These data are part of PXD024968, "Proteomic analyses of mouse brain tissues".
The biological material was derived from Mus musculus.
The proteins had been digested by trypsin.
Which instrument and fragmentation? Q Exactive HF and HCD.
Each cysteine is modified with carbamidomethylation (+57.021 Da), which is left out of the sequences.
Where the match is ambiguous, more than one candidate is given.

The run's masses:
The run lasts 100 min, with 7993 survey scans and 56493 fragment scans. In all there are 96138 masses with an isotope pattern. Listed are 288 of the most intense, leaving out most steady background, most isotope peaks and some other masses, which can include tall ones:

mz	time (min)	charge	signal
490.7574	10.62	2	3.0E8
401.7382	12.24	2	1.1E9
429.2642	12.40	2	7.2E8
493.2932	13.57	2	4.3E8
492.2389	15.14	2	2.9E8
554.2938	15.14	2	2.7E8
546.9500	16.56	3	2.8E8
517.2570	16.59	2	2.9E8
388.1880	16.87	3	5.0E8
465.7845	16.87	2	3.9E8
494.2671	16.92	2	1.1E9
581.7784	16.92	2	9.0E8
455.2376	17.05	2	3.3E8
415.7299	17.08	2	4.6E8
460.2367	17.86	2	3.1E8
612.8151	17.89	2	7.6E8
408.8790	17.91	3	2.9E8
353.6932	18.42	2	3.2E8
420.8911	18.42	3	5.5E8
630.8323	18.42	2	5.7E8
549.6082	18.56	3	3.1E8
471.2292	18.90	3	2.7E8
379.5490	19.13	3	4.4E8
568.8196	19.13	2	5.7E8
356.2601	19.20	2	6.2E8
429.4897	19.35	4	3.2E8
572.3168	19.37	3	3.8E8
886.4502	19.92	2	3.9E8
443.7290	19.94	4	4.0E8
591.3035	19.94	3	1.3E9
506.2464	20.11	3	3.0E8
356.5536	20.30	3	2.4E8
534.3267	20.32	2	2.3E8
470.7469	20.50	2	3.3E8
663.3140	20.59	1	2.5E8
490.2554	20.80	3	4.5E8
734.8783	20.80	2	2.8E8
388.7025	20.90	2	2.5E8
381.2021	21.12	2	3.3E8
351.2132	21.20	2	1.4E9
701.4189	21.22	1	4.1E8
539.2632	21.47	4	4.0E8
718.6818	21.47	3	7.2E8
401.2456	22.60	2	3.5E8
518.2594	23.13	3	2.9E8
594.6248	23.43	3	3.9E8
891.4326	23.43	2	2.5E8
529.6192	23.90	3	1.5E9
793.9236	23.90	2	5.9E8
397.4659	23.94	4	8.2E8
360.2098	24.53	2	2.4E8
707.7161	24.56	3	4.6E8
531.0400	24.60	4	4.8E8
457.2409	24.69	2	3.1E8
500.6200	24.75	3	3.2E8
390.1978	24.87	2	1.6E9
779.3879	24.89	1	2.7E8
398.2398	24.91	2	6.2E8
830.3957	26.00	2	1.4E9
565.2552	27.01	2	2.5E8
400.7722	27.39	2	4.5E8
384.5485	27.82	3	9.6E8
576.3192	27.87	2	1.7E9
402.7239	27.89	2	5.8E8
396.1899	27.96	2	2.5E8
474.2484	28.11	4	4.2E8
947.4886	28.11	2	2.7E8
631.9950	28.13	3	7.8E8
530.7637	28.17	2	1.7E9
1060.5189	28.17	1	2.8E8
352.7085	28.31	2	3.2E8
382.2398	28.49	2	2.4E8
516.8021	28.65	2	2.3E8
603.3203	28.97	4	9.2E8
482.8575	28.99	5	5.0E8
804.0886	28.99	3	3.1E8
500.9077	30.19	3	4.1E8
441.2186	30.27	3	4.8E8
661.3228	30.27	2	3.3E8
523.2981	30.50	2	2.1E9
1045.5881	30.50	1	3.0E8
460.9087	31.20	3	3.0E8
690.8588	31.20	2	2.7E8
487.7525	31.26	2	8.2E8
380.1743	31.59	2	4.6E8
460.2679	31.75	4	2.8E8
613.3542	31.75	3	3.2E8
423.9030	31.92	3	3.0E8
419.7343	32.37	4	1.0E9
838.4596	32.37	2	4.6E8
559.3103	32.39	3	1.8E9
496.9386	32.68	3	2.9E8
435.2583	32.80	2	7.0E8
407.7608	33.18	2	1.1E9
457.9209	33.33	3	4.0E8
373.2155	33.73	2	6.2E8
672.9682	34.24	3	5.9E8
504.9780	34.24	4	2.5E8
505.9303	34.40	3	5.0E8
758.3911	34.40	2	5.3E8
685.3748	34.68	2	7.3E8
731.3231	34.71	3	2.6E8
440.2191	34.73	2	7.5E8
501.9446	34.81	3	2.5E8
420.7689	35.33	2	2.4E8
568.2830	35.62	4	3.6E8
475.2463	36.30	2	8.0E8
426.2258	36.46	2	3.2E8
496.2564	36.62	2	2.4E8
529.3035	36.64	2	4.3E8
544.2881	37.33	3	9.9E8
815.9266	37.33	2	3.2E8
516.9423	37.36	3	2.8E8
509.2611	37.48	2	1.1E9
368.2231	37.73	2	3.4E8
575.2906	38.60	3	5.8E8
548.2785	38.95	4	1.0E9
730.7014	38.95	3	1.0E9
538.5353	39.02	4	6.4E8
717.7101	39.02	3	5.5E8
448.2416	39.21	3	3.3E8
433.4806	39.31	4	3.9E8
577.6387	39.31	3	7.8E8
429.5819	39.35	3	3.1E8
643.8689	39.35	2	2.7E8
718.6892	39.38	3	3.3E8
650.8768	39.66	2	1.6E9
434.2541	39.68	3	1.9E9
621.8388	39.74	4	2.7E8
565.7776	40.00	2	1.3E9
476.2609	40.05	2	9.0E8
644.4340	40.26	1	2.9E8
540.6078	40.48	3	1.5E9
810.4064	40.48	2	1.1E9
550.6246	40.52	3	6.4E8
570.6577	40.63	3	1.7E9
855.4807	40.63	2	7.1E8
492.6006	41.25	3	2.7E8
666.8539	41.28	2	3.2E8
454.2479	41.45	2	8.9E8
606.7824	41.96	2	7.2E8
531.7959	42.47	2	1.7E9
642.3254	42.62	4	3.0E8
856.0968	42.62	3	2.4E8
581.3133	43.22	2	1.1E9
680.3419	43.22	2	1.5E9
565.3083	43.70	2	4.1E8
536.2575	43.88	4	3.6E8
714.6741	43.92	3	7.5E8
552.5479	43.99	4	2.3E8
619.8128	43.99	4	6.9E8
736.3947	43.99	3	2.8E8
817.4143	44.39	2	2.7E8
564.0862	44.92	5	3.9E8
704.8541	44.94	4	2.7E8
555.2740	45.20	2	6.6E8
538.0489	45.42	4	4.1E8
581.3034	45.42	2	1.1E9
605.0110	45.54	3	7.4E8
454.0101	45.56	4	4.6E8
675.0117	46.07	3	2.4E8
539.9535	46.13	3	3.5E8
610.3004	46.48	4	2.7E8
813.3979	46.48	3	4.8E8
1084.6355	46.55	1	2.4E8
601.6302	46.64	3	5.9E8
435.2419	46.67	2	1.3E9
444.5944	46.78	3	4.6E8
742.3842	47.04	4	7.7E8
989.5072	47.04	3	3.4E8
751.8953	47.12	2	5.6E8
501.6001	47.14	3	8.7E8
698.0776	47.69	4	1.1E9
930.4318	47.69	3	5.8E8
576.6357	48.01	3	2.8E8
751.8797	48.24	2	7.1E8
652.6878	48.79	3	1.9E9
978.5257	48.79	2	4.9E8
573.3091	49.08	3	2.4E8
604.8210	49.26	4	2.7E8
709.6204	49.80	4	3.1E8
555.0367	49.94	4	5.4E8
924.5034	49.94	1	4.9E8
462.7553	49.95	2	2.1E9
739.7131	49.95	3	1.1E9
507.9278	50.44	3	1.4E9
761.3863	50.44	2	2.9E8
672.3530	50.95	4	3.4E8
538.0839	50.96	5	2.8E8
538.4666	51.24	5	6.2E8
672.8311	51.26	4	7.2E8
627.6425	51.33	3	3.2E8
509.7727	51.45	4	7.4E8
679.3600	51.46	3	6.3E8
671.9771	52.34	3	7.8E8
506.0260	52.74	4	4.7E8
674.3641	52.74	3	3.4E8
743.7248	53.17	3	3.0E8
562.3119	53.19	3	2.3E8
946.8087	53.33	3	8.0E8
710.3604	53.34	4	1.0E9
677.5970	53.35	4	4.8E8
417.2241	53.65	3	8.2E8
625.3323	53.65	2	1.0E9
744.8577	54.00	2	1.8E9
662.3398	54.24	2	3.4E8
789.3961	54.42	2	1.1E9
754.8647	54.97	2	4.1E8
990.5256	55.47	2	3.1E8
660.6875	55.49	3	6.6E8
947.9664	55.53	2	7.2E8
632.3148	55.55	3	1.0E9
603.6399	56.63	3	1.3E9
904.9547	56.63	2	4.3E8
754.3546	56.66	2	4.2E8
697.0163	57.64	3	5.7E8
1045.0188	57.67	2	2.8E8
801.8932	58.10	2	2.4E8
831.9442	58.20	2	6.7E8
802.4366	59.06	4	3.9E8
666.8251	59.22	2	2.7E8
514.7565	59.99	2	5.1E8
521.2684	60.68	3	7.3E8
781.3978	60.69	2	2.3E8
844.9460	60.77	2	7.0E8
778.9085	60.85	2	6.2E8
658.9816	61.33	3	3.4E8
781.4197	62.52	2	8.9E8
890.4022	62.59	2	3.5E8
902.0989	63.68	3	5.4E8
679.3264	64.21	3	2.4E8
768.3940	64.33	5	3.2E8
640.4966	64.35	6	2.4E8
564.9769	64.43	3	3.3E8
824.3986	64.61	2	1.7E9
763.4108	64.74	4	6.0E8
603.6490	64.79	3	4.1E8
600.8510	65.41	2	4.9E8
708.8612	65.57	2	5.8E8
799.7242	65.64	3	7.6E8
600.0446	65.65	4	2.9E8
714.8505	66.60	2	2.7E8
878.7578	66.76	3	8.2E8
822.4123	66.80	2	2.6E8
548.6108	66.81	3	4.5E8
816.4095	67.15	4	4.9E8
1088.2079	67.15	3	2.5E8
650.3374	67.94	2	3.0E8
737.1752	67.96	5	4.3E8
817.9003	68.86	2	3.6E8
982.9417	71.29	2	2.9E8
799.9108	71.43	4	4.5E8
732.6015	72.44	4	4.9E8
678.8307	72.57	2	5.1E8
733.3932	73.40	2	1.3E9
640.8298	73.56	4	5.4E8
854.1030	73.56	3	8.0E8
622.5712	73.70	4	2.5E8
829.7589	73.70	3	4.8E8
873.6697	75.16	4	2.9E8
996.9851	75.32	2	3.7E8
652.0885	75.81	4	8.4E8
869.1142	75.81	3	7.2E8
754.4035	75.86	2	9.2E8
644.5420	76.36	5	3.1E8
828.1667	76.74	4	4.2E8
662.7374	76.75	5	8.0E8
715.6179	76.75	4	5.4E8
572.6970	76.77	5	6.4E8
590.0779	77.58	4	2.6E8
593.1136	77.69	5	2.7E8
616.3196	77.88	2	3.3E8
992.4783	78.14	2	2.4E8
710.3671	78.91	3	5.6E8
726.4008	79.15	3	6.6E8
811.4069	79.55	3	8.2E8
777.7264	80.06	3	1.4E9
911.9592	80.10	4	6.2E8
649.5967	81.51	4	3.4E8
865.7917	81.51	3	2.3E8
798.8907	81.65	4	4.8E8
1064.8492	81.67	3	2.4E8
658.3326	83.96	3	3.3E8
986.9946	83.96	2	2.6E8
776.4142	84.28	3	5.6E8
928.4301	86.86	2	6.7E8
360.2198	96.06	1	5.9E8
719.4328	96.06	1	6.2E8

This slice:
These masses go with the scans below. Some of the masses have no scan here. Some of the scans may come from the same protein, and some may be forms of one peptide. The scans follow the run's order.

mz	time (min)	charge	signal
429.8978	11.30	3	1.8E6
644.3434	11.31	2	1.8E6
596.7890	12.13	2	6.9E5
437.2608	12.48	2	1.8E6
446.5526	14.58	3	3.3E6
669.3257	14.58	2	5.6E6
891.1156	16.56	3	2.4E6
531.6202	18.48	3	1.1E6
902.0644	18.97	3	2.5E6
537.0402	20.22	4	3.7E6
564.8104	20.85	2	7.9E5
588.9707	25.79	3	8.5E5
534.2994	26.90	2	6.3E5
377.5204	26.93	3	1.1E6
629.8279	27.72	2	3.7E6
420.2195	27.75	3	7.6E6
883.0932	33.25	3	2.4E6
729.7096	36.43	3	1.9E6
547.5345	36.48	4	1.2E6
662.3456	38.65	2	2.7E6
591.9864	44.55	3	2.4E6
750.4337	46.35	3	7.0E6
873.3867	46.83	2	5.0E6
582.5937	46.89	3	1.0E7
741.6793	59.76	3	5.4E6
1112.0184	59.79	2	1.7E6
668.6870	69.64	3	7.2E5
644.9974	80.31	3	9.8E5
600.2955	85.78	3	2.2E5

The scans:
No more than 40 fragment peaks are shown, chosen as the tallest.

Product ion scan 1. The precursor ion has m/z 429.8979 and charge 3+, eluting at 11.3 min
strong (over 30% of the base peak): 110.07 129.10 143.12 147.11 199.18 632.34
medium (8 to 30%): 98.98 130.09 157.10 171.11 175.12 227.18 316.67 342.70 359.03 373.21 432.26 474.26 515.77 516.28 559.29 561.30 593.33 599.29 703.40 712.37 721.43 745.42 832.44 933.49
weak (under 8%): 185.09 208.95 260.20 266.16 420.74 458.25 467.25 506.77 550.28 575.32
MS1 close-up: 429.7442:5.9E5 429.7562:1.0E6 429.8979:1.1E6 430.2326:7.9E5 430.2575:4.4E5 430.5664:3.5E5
Interpretation: AVSPTETKPTEK, 99%
From: Titin (Ttn, A2ASS6)
Peak annotations:
m/z 129.10: y1-H2O
m/z 130.09: y1-NH3
m/z 143.12: a2
m/z 147.11: y1
m/z 171.11: b2
m/z 458.25: y8-H2O^2
m/z 467.25: y8^2
m/z 474.26: y4
m/z 506.77: b10^2
m/z 515.77: y9^2
m/z 550.28: y10-H2O^2
m/z 559.29: y10^2
m/z 703.40: y6
m/z 832.44: y7
m/z 933.49: y8

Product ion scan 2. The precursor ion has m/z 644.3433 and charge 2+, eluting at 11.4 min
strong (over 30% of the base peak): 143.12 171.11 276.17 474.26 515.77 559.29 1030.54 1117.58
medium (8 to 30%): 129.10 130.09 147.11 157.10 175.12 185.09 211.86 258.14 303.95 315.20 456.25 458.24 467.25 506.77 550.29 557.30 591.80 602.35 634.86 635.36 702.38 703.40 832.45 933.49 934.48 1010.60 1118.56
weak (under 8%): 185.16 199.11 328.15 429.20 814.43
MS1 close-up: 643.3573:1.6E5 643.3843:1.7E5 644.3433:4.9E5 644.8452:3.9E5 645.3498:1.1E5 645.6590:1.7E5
Same neutral mass as scan 1, at another charge and at about the same time. The peaks in common include that scan's y1, y4, y6, y7, y8, y8^2, y9^2 and y10^2.
Interpretation: AVSPTETKPTEK, 99%
From: Titin (Ttn, A2ASS6)
Peak annotations:
m/z 129.10: y1-H2O
m/z 130.09: y1-NH3
m/z 143.12: a2
m/z 147.11: y1
m/z 157.10: internal-SP-CO
m/z 171.11: b2
m/z 185.09: internal-SP
m/z 199.11: internal-PT
m/z 258.14: b3
m/z 429.20: internal-PTET
m/z 456.25: b5
m/z 458.24: y8-H2O^2
m/z 467.25: y8^2
m/z 474.26: y4
m/z 506.77: b10^2
m/z 515.77: y9^2
m/z 550.29: y10-H2O^2
m/z 559.29: y10^2
m/z 602.35: y5
m/z 703.40: y6
m/z 814.43: b8
m/z 832.45: y7
m/z 933.49: y8
m/z 1030.54: y9
m/z 1117.58: y10

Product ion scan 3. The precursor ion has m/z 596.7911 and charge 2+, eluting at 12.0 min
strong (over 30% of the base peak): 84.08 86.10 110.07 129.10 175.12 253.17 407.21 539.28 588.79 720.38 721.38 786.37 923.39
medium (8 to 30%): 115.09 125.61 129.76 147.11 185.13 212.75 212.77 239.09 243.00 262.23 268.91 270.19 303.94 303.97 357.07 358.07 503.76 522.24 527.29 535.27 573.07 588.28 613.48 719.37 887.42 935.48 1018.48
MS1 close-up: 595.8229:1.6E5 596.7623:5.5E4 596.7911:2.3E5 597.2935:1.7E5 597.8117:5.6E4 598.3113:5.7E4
Interpretation: IRSNAEDTMR, 99%
From: Plectin (Plec, Q9QXS1)
Peak annotations:
m/z 86.10: immonium L/I
m/z 175.12: y1
m/z 253.17: b2-NH3
m/z 270.19: b2
m/z 407.21: y3
m/z 522.24: y4
m/z 588.28: p-NH3^2
m/z 786.37: b7
m/z 887.42: b8
m/z 923.39: y8
m/z 1018.48: b9

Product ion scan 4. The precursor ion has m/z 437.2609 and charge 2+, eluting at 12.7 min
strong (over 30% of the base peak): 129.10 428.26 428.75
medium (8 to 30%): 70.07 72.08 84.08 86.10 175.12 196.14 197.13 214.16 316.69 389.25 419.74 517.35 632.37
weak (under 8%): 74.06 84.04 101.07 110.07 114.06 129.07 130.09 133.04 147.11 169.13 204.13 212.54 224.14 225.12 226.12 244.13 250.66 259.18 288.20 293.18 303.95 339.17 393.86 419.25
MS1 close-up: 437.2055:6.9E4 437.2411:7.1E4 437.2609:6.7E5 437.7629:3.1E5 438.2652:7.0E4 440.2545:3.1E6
Interpretation: QIDKTLR, 99%
From: Titin (Ttn, A2ASS6)
Peak annotations:
m/z 74.06: immonium T
m/z 84.04: immonium Q-NH3
m/z 84.08: immonium K-NH3
m/z 86.10: immonium L/I
m/z 101.07: a1
m/z 175.12: y1
m/z 214.16: a2
m/z 224.14: b2-H2O
m/z 225.12: b2-NH3
m/z 244.13: internal-DK
m/z 250.66: y4-NH3^2
m/z 259.18: y4^2
m/z 288.20: y2
m/z 316.69: y5^2
m/z 339.17: b3-H2O
m/z 389.25: y3
m/z 428.26: p-H2O^2
m/z 428.75: p-NH3^2
m/z 517.35: y4
m/z 632.37: y5

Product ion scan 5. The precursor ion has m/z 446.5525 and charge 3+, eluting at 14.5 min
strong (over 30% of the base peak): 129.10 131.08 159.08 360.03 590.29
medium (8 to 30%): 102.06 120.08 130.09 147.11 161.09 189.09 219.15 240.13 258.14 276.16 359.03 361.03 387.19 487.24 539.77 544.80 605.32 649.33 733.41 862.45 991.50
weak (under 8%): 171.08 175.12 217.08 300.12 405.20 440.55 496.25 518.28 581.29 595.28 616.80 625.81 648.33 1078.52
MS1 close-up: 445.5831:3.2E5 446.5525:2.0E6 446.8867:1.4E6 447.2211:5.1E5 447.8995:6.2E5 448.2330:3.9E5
Interpretation: SATSEEKSLEEK, 99%
From: Titin (Ttn, A2ASS6)
Peak annotations:
m/z 102.06: immonium E
m/z 129.10: y1-H2O
m/z 130.09: y1-NH3
m/z 131.08: a2
m/z 147.11: y1
m/z 159.08: b2
m/z 161.09: internal-TS-CO
m/z 171.08: internal-TS-H2O
m/z 189.09: internal-TS
m/z 217.08: internal-SE
m/z 258.14: y2-H2O
m/z 276.16: y2
m/z 387.19: y3-H2O
m/z 405.20: y3
m/z 440.55: p-H2O^3
m/z 487.24: y8-H2O^2
m/z 496.25: y8^2
m/z 518.28: y4
m/z 539.77: y9^2
m/z 581.29: y10-H2O^2
m/z 590.29: y10^2
m/z 605.32: y5
m/z 616.80: y11-H2O^2
m/z 625.81: y11^2
m/z 733.41: y6
m/z 862.45: y7
m/z 991.50: y8
m/z 1078.52: y9

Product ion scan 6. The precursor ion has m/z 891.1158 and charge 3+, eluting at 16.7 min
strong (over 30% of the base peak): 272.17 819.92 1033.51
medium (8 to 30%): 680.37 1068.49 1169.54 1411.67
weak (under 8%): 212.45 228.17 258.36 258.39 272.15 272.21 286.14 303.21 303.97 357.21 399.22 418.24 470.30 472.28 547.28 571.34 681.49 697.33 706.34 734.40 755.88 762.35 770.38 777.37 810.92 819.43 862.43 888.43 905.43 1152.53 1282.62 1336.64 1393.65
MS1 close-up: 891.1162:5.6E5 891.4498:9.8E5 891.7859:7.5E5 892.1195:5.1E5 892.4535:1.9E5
Interpretation: no confident match

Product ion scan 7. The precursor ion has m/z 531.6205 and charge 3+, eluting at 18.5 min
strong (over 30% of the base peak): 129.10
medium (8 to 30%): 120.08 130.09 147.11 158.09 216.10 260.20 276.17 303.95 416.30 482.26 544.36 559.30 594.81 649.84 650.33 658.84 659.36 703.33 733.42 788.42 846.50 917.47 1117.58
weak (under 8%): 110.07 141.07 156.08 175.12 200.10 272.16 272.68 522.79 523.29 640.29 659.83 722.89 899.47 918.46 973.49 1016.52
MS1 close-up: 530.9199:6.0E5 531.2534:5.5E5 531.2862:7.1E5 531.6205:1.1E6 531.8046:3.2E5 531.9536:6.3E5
Interpretation: FKQATVEEDQRIK as its M+1 isotope, 99%
From: Titin (Ttn, A2ASS6)
Peak annotations:
m/z 120.08: immonium F
m/z 129.10: y1-H2O
m/z 130.09: y1-NH3
m/z 147.11: y1
m/z 200.10: internal-QA
m/z 260.20: y2
m/z 272.16: internal-ATV
m/z 272.68: y4^2
m/z 276.17: b2
m/z 416.30: y3
m/z 482.26: y12^3
m/z 544.36: y4
m/z 559.30: y9^2
m/z 594.81: y10^2
m/z 649.84: y11-H2O^2
m/z 650.33: y11-NH3^2
m/z 658.84: y11^2
m/z 722.89: y12^2
m/z 788.42: y6
m/z 917.47: y7
m/z 1117.58: y9

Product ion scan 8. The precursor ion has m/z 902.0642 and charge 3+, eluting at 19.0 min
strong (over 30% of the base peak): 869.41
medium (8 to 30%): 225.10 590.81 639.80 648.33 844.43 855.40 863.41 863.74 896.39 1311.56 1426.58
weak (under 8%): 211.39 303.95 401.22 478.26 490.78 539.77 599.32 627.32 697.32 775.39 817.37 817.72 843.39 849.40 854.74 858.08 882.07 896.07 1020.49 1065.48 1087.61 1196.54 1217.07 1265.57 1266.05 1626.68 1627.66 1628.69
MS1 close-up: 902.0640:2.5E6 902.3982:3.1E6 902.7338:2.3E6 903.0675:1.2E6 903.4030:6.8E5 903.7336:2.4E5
Interpretation: SHPRPAEEYEDDAERRS(ph)PTPER, 80%
From: Titin (Ttn, A2ASS6), if the peptide is right
Peak annotations:
m/z 225.10: b2
m/z 401.22: y3
m/z 478.26: b4
m/z 490.78: y8-H3PO4^2
m/z 539.77: y8^2
m/z 590.81: y10-H3PO4^2
m/z 599.32: y5
m/z 639.80: y10^2
m/z 648.33: y11-H3PO4^2
m/z 697.32: y11^2
m/z 775.39: b7
m/z 869.41: p-H3PO4^3
m/z 896.07: p-H2O^3
m/z 896.39: p-NH3^3
m/z 1196.54: b10
m/z 1311.56: b11
m/z 1426.58: b12
m/z 1626.68: b14

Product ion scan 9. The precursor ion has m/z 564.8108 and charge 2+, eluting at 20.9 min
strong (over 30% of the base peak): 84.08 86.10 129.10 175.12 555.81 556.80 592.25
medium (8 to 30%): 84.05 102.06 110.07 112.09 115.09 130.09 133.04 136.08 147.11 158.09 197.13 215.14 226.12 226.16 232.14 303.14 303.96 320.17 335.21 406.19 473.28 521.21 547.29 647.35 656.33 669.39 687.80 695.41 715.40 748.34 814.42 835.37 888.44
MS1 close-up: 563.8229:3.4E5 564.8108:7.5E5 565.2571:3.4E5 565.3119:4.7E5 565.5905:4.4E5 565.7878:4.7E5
Interpretation: QRELEQLGR, 99%
From: Plectin (Plec, Q9QXS1)
Peak annotations:
m/z 84.05: immonium E-H2O
m/z 86.10: immonium L/I
m/z 102.06: immonium E
m/z 112.09: immonium R-NH3
m/z 158.09: y1-NH3
m/z 175.12: y1
m/z 232.14: y2
m/z 473.28: y4
m/z 555.81: p-H2O^2
m/z 656.33: b5
m/z 715.40: y6

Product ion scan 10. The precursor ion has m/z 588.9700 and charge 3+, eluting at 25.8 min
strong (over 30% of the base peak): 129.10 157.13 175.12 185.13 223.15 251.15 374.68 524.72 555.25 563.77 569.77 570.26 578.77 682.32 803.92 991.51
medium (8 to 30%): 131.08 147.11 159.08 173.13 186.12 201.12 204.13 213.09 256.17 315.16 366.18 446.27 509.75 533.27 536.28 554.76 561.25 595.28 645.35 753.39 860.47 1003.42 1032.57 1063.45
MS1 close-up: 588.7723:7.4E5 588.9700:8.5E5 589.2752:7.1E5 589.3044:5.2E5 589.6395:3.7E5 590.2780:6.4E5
Against scan 5, this peptide measures about 427.25 Da heavier. Recurring here: scan 5's b2. Moved by the same mass, divided by the ion's charge: that scan's y5 to 1032.57 (y9 here), y9^2 to 753.39 (y13^2 here), y10^2 to 803.92 (y14^2 here).
Interpretation: SATSEEKSLEEKATVR, 90%
From: Titin (Ttn, A2ASS6)
Peak annotations:
m/z 131.08: a2
m/z 159.08: b2
m/z 175.12: y1
m/z 446.27: y4
m/z 536.28: y14^3
m/z 645.35: y11^2
m/z 753.39: y13^2
m/z 803.92: y14^2
m/z 1032.57: y9

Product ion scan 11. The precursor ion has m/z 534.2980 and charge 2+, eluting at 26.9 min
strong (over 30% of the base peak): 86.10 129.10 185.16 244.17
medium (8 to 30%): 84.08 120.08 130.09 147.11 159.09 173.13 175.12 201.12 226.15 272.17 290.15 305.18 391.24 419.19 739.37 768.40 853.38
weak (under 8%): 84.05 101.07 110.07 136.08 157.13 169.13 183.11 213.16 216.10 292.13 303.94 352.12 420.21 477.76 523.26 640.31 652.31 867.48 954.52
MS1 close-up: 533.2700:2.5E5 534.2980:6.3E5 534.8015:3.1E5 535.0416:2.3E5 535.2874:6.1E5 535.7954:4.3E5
Interpretation: LSVYQAMKK, 99%
From: Plectin (Plec, Q9QXS1)
Peak annotations:
m/z 84.05: immonium Q-NH3
m/z 84.08: immonium K-NH3
m/z 86.10: immonium L/I
m/z 101.07: immonium Q
m/z 129.10: y1-H2O
m/z 130.09: y1-NH3
m/z 136.08: immonium Y
m/z 147.11: y1
m/z 173.13: a2
m/z 183.11: b2-H2O
m/z 201.12: b2
m/z 477.76: y8^2
m/z 768.40: y6
m/z 867.48: y7
m/z 954.52: y8

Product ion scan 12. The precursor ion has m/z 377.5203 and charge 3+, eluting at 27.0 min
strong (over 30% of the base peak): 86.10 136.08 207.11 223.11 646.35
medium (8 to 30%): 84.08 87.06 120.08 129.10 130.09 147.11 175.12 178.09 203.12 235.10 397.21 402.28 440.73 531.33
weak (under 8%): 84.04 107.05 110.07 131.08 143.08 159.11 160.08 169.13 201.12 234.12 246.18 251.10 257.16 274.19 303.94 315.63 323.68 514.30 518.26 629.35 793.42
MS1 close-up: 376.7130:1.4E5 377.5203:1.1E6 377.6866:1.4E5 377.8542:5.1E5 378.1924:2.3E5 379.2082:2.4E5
Interpretation: SYSFDEVRK, 99%
From: Nicotinamide phosphoribosyltransferase (Nampt, Q99KQ4)
Peak annotations:
m/z 84.04: immonium E-H2O
m/z 84.08: immonium K-NH3
m/z 120.08: immonium F
m/z 129.10: y1-H2O
m/z 130.09: y1-NH3
m/z 136.08: immonium Y
m/z 147.11: y1
m/z 223.11: a2
m/z 251.10: b2
m/z 257.16: y4-H2O^2
m/z 323.68: y5^2
m/z 397.21: y6^2
m/z 402.28: y3
m/z 440.73: y7^2
m/z 514.30: y4-NH3
m/z 531.33: y4
m/z 646.35: y5
m/z 793.42: y6

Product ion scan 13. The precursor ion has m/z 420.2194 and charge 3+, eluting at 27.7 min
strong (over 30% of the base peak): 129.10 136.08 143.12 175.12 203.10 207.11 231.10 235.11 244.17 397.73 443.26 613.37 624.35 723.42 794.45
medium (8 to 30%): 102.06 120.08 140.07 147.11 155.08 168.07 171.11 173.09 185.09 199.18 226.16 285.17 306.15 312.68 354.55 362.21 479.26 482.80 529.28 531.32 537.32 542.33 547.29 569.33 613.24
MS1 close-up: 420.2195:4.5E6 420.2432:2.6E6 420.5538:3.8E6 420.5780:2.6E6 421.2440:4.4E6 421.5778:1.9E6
Interpretation: TEAYAVSSFKR, 99%
From: Titin (Ttn, A2ASS6)
Peak annotations:
m/z 102.06: immonium E
m/z 120.08: immonium F
m/z 136.08: immonium Y
m/z 143.12: internal-AV-CO
m/z 171.11: internal-AV
m/z 175.12: y1
m/z 203.10: a2
m/z 207.11: internal-AY-CO
m/z 231.10: b2
m/z 235.11: internal-AY
m/z 306.15: internal-AYA
m/z 312.68: y5^2
m/z 362.21: y6^2
m/z 397.73: y7^2
m/z 479.26: y8^2
m/z 537.32: y4
m/z 624.35: y5
m/z 723.42: y6
m/z 794.45: y7
Probable second peptide in the scan: FKSPSVAVAQPK [z=3] - y1 147.11, y2 244.17, y4 443.26, y5 542.33, b5 547.29, y6 613.37

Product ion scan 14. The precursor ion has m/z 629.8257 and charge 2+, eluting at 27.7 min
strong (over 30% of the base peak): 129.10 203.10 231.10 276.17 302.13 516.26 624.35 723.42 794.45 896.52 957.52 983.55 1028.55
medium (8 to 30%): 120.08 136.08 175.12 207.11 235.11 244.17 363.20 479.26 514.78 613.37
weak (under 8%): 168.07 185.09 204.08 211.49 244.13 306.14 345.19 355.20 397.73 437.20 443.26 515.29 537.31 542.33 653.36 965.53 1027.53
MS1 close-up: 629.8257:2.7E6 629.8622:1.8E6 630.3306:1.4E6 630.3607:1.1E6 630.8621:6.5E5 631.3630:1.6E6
Same neutral mass as scan 13, in a different charge state and at about the same time. The peaks in common include that scan's b2, y1, y4, y5, y6, y7, y7^2 and y8^2.
Interpretation: TEAYAVSSFKR, 99%
From: Titin (Ttn, A2ASS6)
Peak annotations:
m/z 120.08: immonium F
m/z 136.08: immonium Y
m/z 175.12: y1
m/z 203.10: a2
m/z 207.11: internal-AY-CO
m/z 231.10: b2
m/z 235.11: internal-AY
m/z 302.13: b3
m/z 306.14: internal-AYA
m/z 397.73: y7^2
m/z 479.26: y8^2
m/z 514.78: y9^2
m/z 537.31: y4
m/z 624.35: y5
m/z 723.42: y6
m/z 794.45: y7
m/z 957.52: y8
m/z 1028.55: y9
Probable second peptide in the scan: FKSPSVAVAQPK [z=2] - y2 244.17, b2 276.17, b3 363.20, y4 443.26, y5 542.33, y6 613.37, y9 896.52, y10 983.55

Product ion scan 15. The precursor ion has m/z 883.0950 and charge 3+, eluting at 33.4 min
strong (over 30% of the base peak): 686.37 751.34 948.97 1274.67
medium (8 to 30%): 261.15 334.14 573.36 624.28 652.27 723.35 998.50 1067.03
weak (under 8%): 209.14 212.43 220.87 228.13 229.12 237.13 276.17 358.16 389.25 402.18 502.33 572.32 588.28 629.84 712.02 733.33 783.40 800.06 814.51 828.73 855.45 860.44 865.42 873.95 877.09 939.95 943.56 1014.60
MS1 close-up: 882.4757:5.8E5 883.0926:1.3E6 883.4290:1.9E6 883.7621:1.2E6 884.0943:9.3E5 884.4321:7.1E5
Interpretation: YSTYHVPTKEETSTSYAELRER, 60%
From: Titin (Ttn, A2ASS6), if the peptide is right
Peak annotations:
m/z 209.14: internal-HV-CO
m/z 237.13: internal-HV
m/z 334.14: b3-H2O
m/z 402.18: internal-TYH
m/z 624.28: a5
m/z 652.27: b5
m/z 723.35: a6
m/z 733.33: b6-H2O
m/z 751.34: b6
m/z 828.73: y21^3
m/z 877.09: p-H2O^3
m/z 939.95: y16-H2O^2
m/z 948.97: y16^2
m/z 998.50: y17^2
m/z 1067.03: y18^2

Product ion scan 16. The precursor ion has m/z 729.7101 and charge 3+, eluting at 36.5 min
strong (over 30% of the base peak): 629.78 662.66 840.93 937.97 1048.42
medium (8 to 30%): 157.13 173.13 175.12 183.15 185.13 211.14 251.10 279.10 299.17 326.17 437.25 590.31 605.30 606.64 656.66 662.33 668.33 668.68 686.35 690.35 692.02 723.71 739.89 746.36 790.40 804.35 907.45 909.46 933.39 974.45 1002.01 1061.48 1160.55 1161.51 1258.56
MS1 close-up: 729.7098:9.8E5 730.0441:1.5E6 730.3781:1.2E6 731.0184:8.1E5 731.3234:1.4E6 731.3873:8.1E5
Interpretation: LAQGHTTVAELTQREDVYR, 99%
From: Plectin (Plec, Q9QXS1)
Peak annotations:
m/z 157.13: a2
m/z 175.12: y1
m/z 185.13: b2
m/z 437.25: y3
m/z 590.31: y9^2
m/z 668.33: y17^3
m/z 690.35: y11^2
m/z 692.02: y18^3
m/z 723.71: p-H2O^3
m/z 739.89: y12^2
m/z 790.40: y13^2
m/z 840.93: y14^2
m/z 909.46: y15^2
m/z 937.97: y16^2
m/z 1002.01: y17^2
Probable second peptide in the scan: GIQVSNNGPCLGSR [z=2] - b3 299.17, y7 746.36, y9 974.45, y10 1061.48, y11 1160.55

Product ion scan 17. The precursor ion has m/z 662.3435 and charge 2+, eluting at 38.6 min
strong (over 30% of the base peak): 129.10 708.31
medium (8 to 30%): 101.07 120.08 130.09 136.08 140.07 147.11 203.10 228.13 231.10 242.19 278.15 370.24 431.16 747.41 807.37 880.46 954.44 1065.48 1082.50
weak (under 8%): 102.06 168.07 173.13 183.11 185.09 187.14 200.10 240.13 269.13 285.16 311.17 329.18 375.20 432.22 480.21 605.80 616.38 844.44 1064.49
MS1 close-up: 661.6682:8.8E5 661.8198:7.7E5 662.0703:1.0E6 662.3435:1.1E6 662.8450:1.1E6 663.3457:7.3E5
Interpretation: IKQFVPMSDMK, 99%
From: Titin (Ttn, A2ASS6)
Peak annotations:
m/z 101.07: immonium Q
m/z 120.08: immonium F
m/z 129.10: y1-H2O
m/z 130.09: y1-NH3
m/z 147.11: y1
m/z 242.19: b2
m/z 278.15: y2
m/z 370.24: b3
m/z 375.20: internal-QFV
m/z 431.16: internal-PMSD
m/z 480.21: y4
m/z 605.80: y10^2
m/z 616.38: b5
m/z 708.31: y6
m/z 807.37: y7
m/z 954.44: y8
m/z 1064.49: y9-H2O
m/z 1065.48: y9-NH3
m/z 1082.50: y9

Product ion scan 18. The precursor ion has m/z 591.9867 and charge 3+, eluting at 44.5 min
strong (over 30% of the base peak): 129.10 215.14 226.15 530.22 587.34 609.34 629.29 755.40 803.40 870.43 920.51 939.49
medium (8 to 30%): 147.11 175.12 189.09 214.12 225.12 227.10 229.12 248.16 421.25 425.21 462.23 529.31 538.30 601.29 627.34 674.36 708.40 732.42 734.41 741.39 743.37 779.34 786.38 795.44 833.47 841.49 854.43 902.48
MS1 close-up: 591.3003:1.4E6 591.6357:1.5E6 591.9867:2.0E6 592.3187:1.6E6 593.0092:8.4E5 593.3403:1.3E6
Interpretation: RDEEVPKSVFPELTK, 99%
From: Titin (Ttn, A2ASS6)
Peak annotations:
m/z 129.10: y1-H2O
m/z 147.11: y1
m/z 248.16: y2
m/z 462.23: b8-H2O^2
m/z 530.22: b4
m/z 587.34: y5
m/z 601.29: a5
m/z 629.29: b5
m/z 734.41: y6
m/z 833.47: y7
m/z 854.43: b7
m/z 920.51: y8
Probable second peptide in the scan: VRELENEVENEQKR [z=3] - y1 175.12, b5 627.34, y5 674.36, b6 741.39, y6 803.40, b7 870.43

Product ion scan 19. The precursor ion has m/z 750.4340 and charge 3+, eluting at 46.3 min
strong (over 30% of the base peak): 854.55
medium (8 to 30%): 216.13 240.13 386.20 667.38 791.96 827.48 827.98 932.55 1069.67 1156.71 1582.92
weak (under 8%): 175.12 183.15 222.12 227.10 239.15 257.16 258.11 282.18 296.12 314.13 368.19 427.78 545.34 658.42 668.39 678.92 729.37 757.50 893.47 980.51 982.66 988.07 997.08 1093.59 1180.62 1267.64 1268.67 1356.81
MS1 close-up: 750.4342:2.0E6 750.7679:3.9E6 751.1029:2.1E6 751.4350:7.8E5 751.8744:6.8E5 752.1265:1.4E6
Interpretation: KQEPIAPESISSKPVIVTGLR, 99%
From: Titin (Ttn, A2ASS6)
Peak annotations:
m/z 175.12: y1
m/z 216.13: internal-SK
m/z 227.10: internal-EP
m/z 239.15: b2-H2O
m/z 240.13: b2-NH3
m/z 257.16: b2
m/z 258.11: internal-QE
m/z 282.18: internal-PIA
m/z 296.12: internal-PES-H2O
m/z 314.13: internal-PES
m/z 368.19: b3-H2O
m/z 386.20: b3
m/z 427.78: y8^2
m/z 545.34: y5
m/z 658.42: y6
m/z 667.38: b6
m/z 678.92: y13^2
m/z 757.50: y7
m/z 791.96: y15^2
m/z 827.48: y16^2
m/z 827.98: y16^2 isotope
m/z 854.55: y8
m/z 893.47: b8
m/z 932.55: y18^2
m/z 980.51: b9
m/z 988.07: y19-H2O^2
m/z 997.08: y19^2
m/z 1069.67: y10
m/z 1093.59: b10
m/z 1156.71: y11
m/z 1180.62: b11
m/z 1356.81: y13
m/z 1582.92: y15

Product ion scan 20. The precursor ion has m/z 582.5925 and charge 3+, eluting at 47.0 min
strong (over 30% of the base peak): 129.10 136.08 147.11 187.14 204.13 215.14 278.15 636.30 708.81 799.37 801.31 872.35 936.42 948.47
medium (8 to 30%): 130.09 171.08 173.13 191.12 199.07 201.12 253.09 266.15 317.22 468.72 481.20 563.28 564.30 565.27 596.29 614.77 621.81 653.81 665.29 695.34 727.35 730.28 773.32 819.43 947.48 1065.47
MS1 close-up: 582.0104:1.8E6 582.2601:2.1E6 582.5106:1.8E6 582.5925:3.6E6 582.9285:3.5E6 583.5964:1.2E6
Interpretation: ESLSTYEHYASAEMK, 99%
From: Titin (Ttn, A2ASS6)
Peak annotations:
m/z 129.10: y1-H2O
m/z 130.09: y1-NH3
m/z 136.08: immonium Y
m/z 147.11: y1
m/z 199.07: b2-H2O
m/z 278.15: y2
m/z 468.72: y8^2
m/z 565.27: y5
m/z 614.77: y10^2
m/z 636.30: y6
m/z 665.29: y11^2
m/z 708.81: y12^2
m/z 799.37: y7
m/z 936.42: y8
m/z 1065.47: y9

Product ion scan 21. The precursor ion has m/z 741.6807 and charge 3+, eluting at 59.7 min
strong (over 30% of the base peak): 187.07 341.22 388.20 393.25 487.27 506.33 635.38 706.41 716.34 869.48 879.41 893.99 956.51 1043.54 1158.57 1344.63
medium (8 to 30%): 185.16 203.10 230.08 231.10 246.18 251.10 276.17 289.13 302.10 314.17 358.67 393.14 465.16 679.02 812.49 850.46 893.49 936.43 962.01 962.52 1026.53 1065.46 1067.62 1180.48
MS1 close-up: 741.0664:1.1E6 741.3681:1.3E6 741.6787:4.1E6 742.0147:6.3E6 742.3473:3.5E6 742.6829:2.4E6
Interpretation: CKVVNDYGEDSSYAELFVK, 99%
From: Titin (Ttn, A2ASS6)
Peak annotations:
m/z 187.07: internal-GE
m/z 230.08: internal-ND
m/z 246.18: y2
m/z 251.10: internal-SY
m/z 289.13: b2
m/z 302.10: internal-GED
m/z 314.17: internal-AEL
m/z 358.67: b6^2
m/z 388.20: b3
m/z 393.14: internal-NDY
m/z 393.25: y3
m/z 465.16: internal-DYGE
m/z 487.27: b4
m/z 506.33: y4
m/z 635.38: y5
m/z 706.41: y6
m/z 716.34: b6
m/z 869.48: y7
m/z 879.41: b7
m/z 936.43: b8
m/z 956.51: y8
m/z 1043.54: y9
m/z 1065.46: b9
m/z 1158.57: y10
m/z 1180.48: b10
m/z 1344.63: y12

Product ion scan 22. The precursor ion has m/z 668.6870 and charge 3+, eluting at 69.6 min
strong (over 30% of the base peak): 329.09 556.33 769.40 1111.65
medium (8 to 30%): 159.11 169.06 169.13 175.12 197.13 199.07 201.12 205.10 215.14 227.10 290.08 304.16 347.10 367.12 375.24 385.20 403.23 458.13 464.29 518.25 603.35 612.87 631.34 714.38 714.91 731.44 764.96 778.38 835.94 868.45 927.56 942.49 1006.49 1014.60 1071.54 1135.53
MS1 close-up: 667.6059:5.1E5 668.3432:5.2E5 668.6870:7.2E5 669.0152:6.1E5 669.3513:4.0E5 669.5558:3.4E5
Interpretation: EGCEVGFIPSPVKLDSLR as its M+1 isotope, 90%
From: Voltage-dependent L-type calcium channel subunit beta-1 (Cacnb1, Q8R3Z5)
Peak annotations:
m/z 169.06: b2-H2O
m/z 169.13: internal-PV-CO
m/z 175.12: y1
m/z 197.13: internal-PV
m/z 201.12: internal-SL
m/z 205.10: internal-GF
m/z 290.08: internal-CE
m/z 304.16: internal-VGF
m/z 329.09: b3-H2O
m/z 347.10: b3
m/z 375.24: y3
m/z 458.13: b4-H2O
m/z 464.29: y8^2
m/z 556.33: y10^2
m/z 603.35: y5
m/z 612.87: y11^2
m/z 714.91: y13^2
m/z 731.44: y6
m/z 927.56: y8
m/z 1014.60: y9
m/z 1111.65: y10

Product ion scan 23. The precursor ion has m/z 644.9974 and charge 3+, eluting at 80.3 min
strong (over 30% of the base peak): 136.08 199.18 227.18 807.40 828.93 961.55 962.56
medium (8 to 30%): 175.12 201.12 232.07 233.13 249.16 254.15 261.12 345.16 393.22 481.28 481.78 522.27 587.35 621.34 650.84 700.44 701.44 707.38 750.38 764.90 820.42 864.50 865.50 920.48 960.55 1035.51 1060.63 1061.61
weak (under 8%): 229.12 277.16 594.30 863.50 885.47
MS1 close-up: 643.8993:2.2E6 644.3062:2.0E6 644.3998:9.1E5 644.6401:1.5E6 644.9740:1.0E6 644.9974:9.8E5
Interpretation: YLQDLLAWVEENQRR, 90%
From: Plectin (Plec, Q9QXS1)
Peak annotations:
m/z 136.08: immonium Y
m/z 175.12: y1
m/z 249.16: a2
m/z 277.16: b2
m/z 594.30: y9^2
m/z 650.84: y10^2
m/z 707.38: y11^2
m/z 764.90: y12^2
m/z 820.42: y13-NH3^2
m/z 828.93: y13^2
m/z 885.47: y14^2
Probable second peptide in the scan: ACLISMGYDLGEVEFAR [z=3] - b2 232.07, b3 345.16, y3 393.22, y4 522.27, y5 621.34, y6 750.38, y7 807.40, y8 920.48, y9 1035.51

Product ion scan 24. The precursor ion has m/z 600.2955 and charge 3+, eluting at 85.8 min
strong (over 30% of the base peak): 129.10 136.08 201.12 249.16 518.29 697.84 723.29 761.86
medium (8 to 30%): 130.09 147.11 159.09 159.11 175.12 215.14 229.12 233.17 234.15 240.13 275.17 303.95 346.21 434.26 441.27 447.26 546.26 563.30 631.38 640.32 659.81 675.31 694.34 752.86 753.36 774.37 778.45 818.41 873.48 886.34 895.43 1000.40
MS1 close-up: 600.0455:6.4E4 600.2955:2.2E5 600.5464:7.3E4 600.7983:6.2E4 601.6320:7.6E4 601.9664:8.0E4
Interpretation: unidentified

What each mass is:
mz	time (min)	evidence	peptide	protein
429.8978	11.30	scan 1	AVSPTETKPTEK	Ttn
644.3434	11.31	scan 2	AVSPTETKPTEK	Ttn
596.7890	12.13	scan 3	IRSNAEDTMR	Plec
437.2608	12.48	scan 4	QIDKTLR	Ttn
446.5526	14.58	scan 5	SATSEEKSLEEK	Ttn
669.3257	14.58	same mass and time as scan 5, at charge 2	SATSEEKSLEEK	Ttn
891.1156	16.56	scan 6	no label	-
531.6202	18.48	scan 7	FKQATVEEDQRIK as its M+1 isotope	Ttn
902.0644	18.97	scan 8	SHPRPAEEYEDDAERRS(ph)PTPER (uncertain)	Ttn, if the peptide is right
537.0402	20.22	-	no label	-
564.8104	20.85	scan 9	QRELEQLGR	Plec
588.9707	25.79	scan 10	SATSEEKSLEEKATVR	Ttn
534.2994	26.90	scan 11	LSVYQAMKK	Plec
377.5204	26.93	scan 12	SYSFDEVRK	Nampt
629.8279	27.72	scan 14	TEAYAVSSFKR	Ttn
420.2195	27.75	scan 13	TEAYAVSSFKR	Ttn
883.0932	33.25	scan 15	YSTYHVPTKEETSTSYAELRER (uncertain)	Ttn, if the peptide is right
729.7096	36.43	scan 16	LAQGHTTVAELTQREDVYR	Plec
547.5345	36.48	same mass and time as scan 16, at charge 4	LAQGHTTVAELTQREDVYR	Plec
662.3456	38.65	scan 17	IKQFVPMSDMK	Ttn
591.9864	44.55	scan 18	RDEEVPKSVFPELTK	Ttn
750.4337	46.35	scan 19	KQEPIAPESISSKPVIVTGLR	Ttn
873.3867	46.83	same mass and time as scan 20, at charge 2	ESLSTYEHYASAEMK	Ttn
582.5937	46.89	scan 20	ESLSTYEHYASAEMK	Ttn
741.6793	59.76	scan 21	CKVVNDYGEDSSYAELFVK	Ttn
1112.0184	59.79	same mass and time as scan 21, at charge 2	CKVVNDYGEDSSYAELFVK	Ttn
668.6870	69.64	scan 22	EGCEVGFIPSPVKLDSLR as its M+1 isotope	Cacnb1
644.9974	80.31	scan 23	YLQDLLAWVEENQRR	Plec
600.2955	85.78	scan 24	no label	-

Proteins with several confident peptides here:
- Scans 1, 2, 4, 5, 7, 10, 13, 14, 17, 18, 19, 20 and 21: 11 peptides of Titin (Ttn, A2ASS6). These scans cover residues 33430-33448, 33696-33702, 33768-33789, 34265-34290, 34312-34342, 34486-34497 and 34628-34648 of its 35213 residues. Scans 8 and 15 may belong here too.
- Scans 3, 9, 11, 16 and 23: 5 peptides of Plectin (Plec, Q9QXS1). These scans cover residues 669-683, 1344-1352, 2096-2105, 2816-2834 and 4091-4099 of its 4691 residues.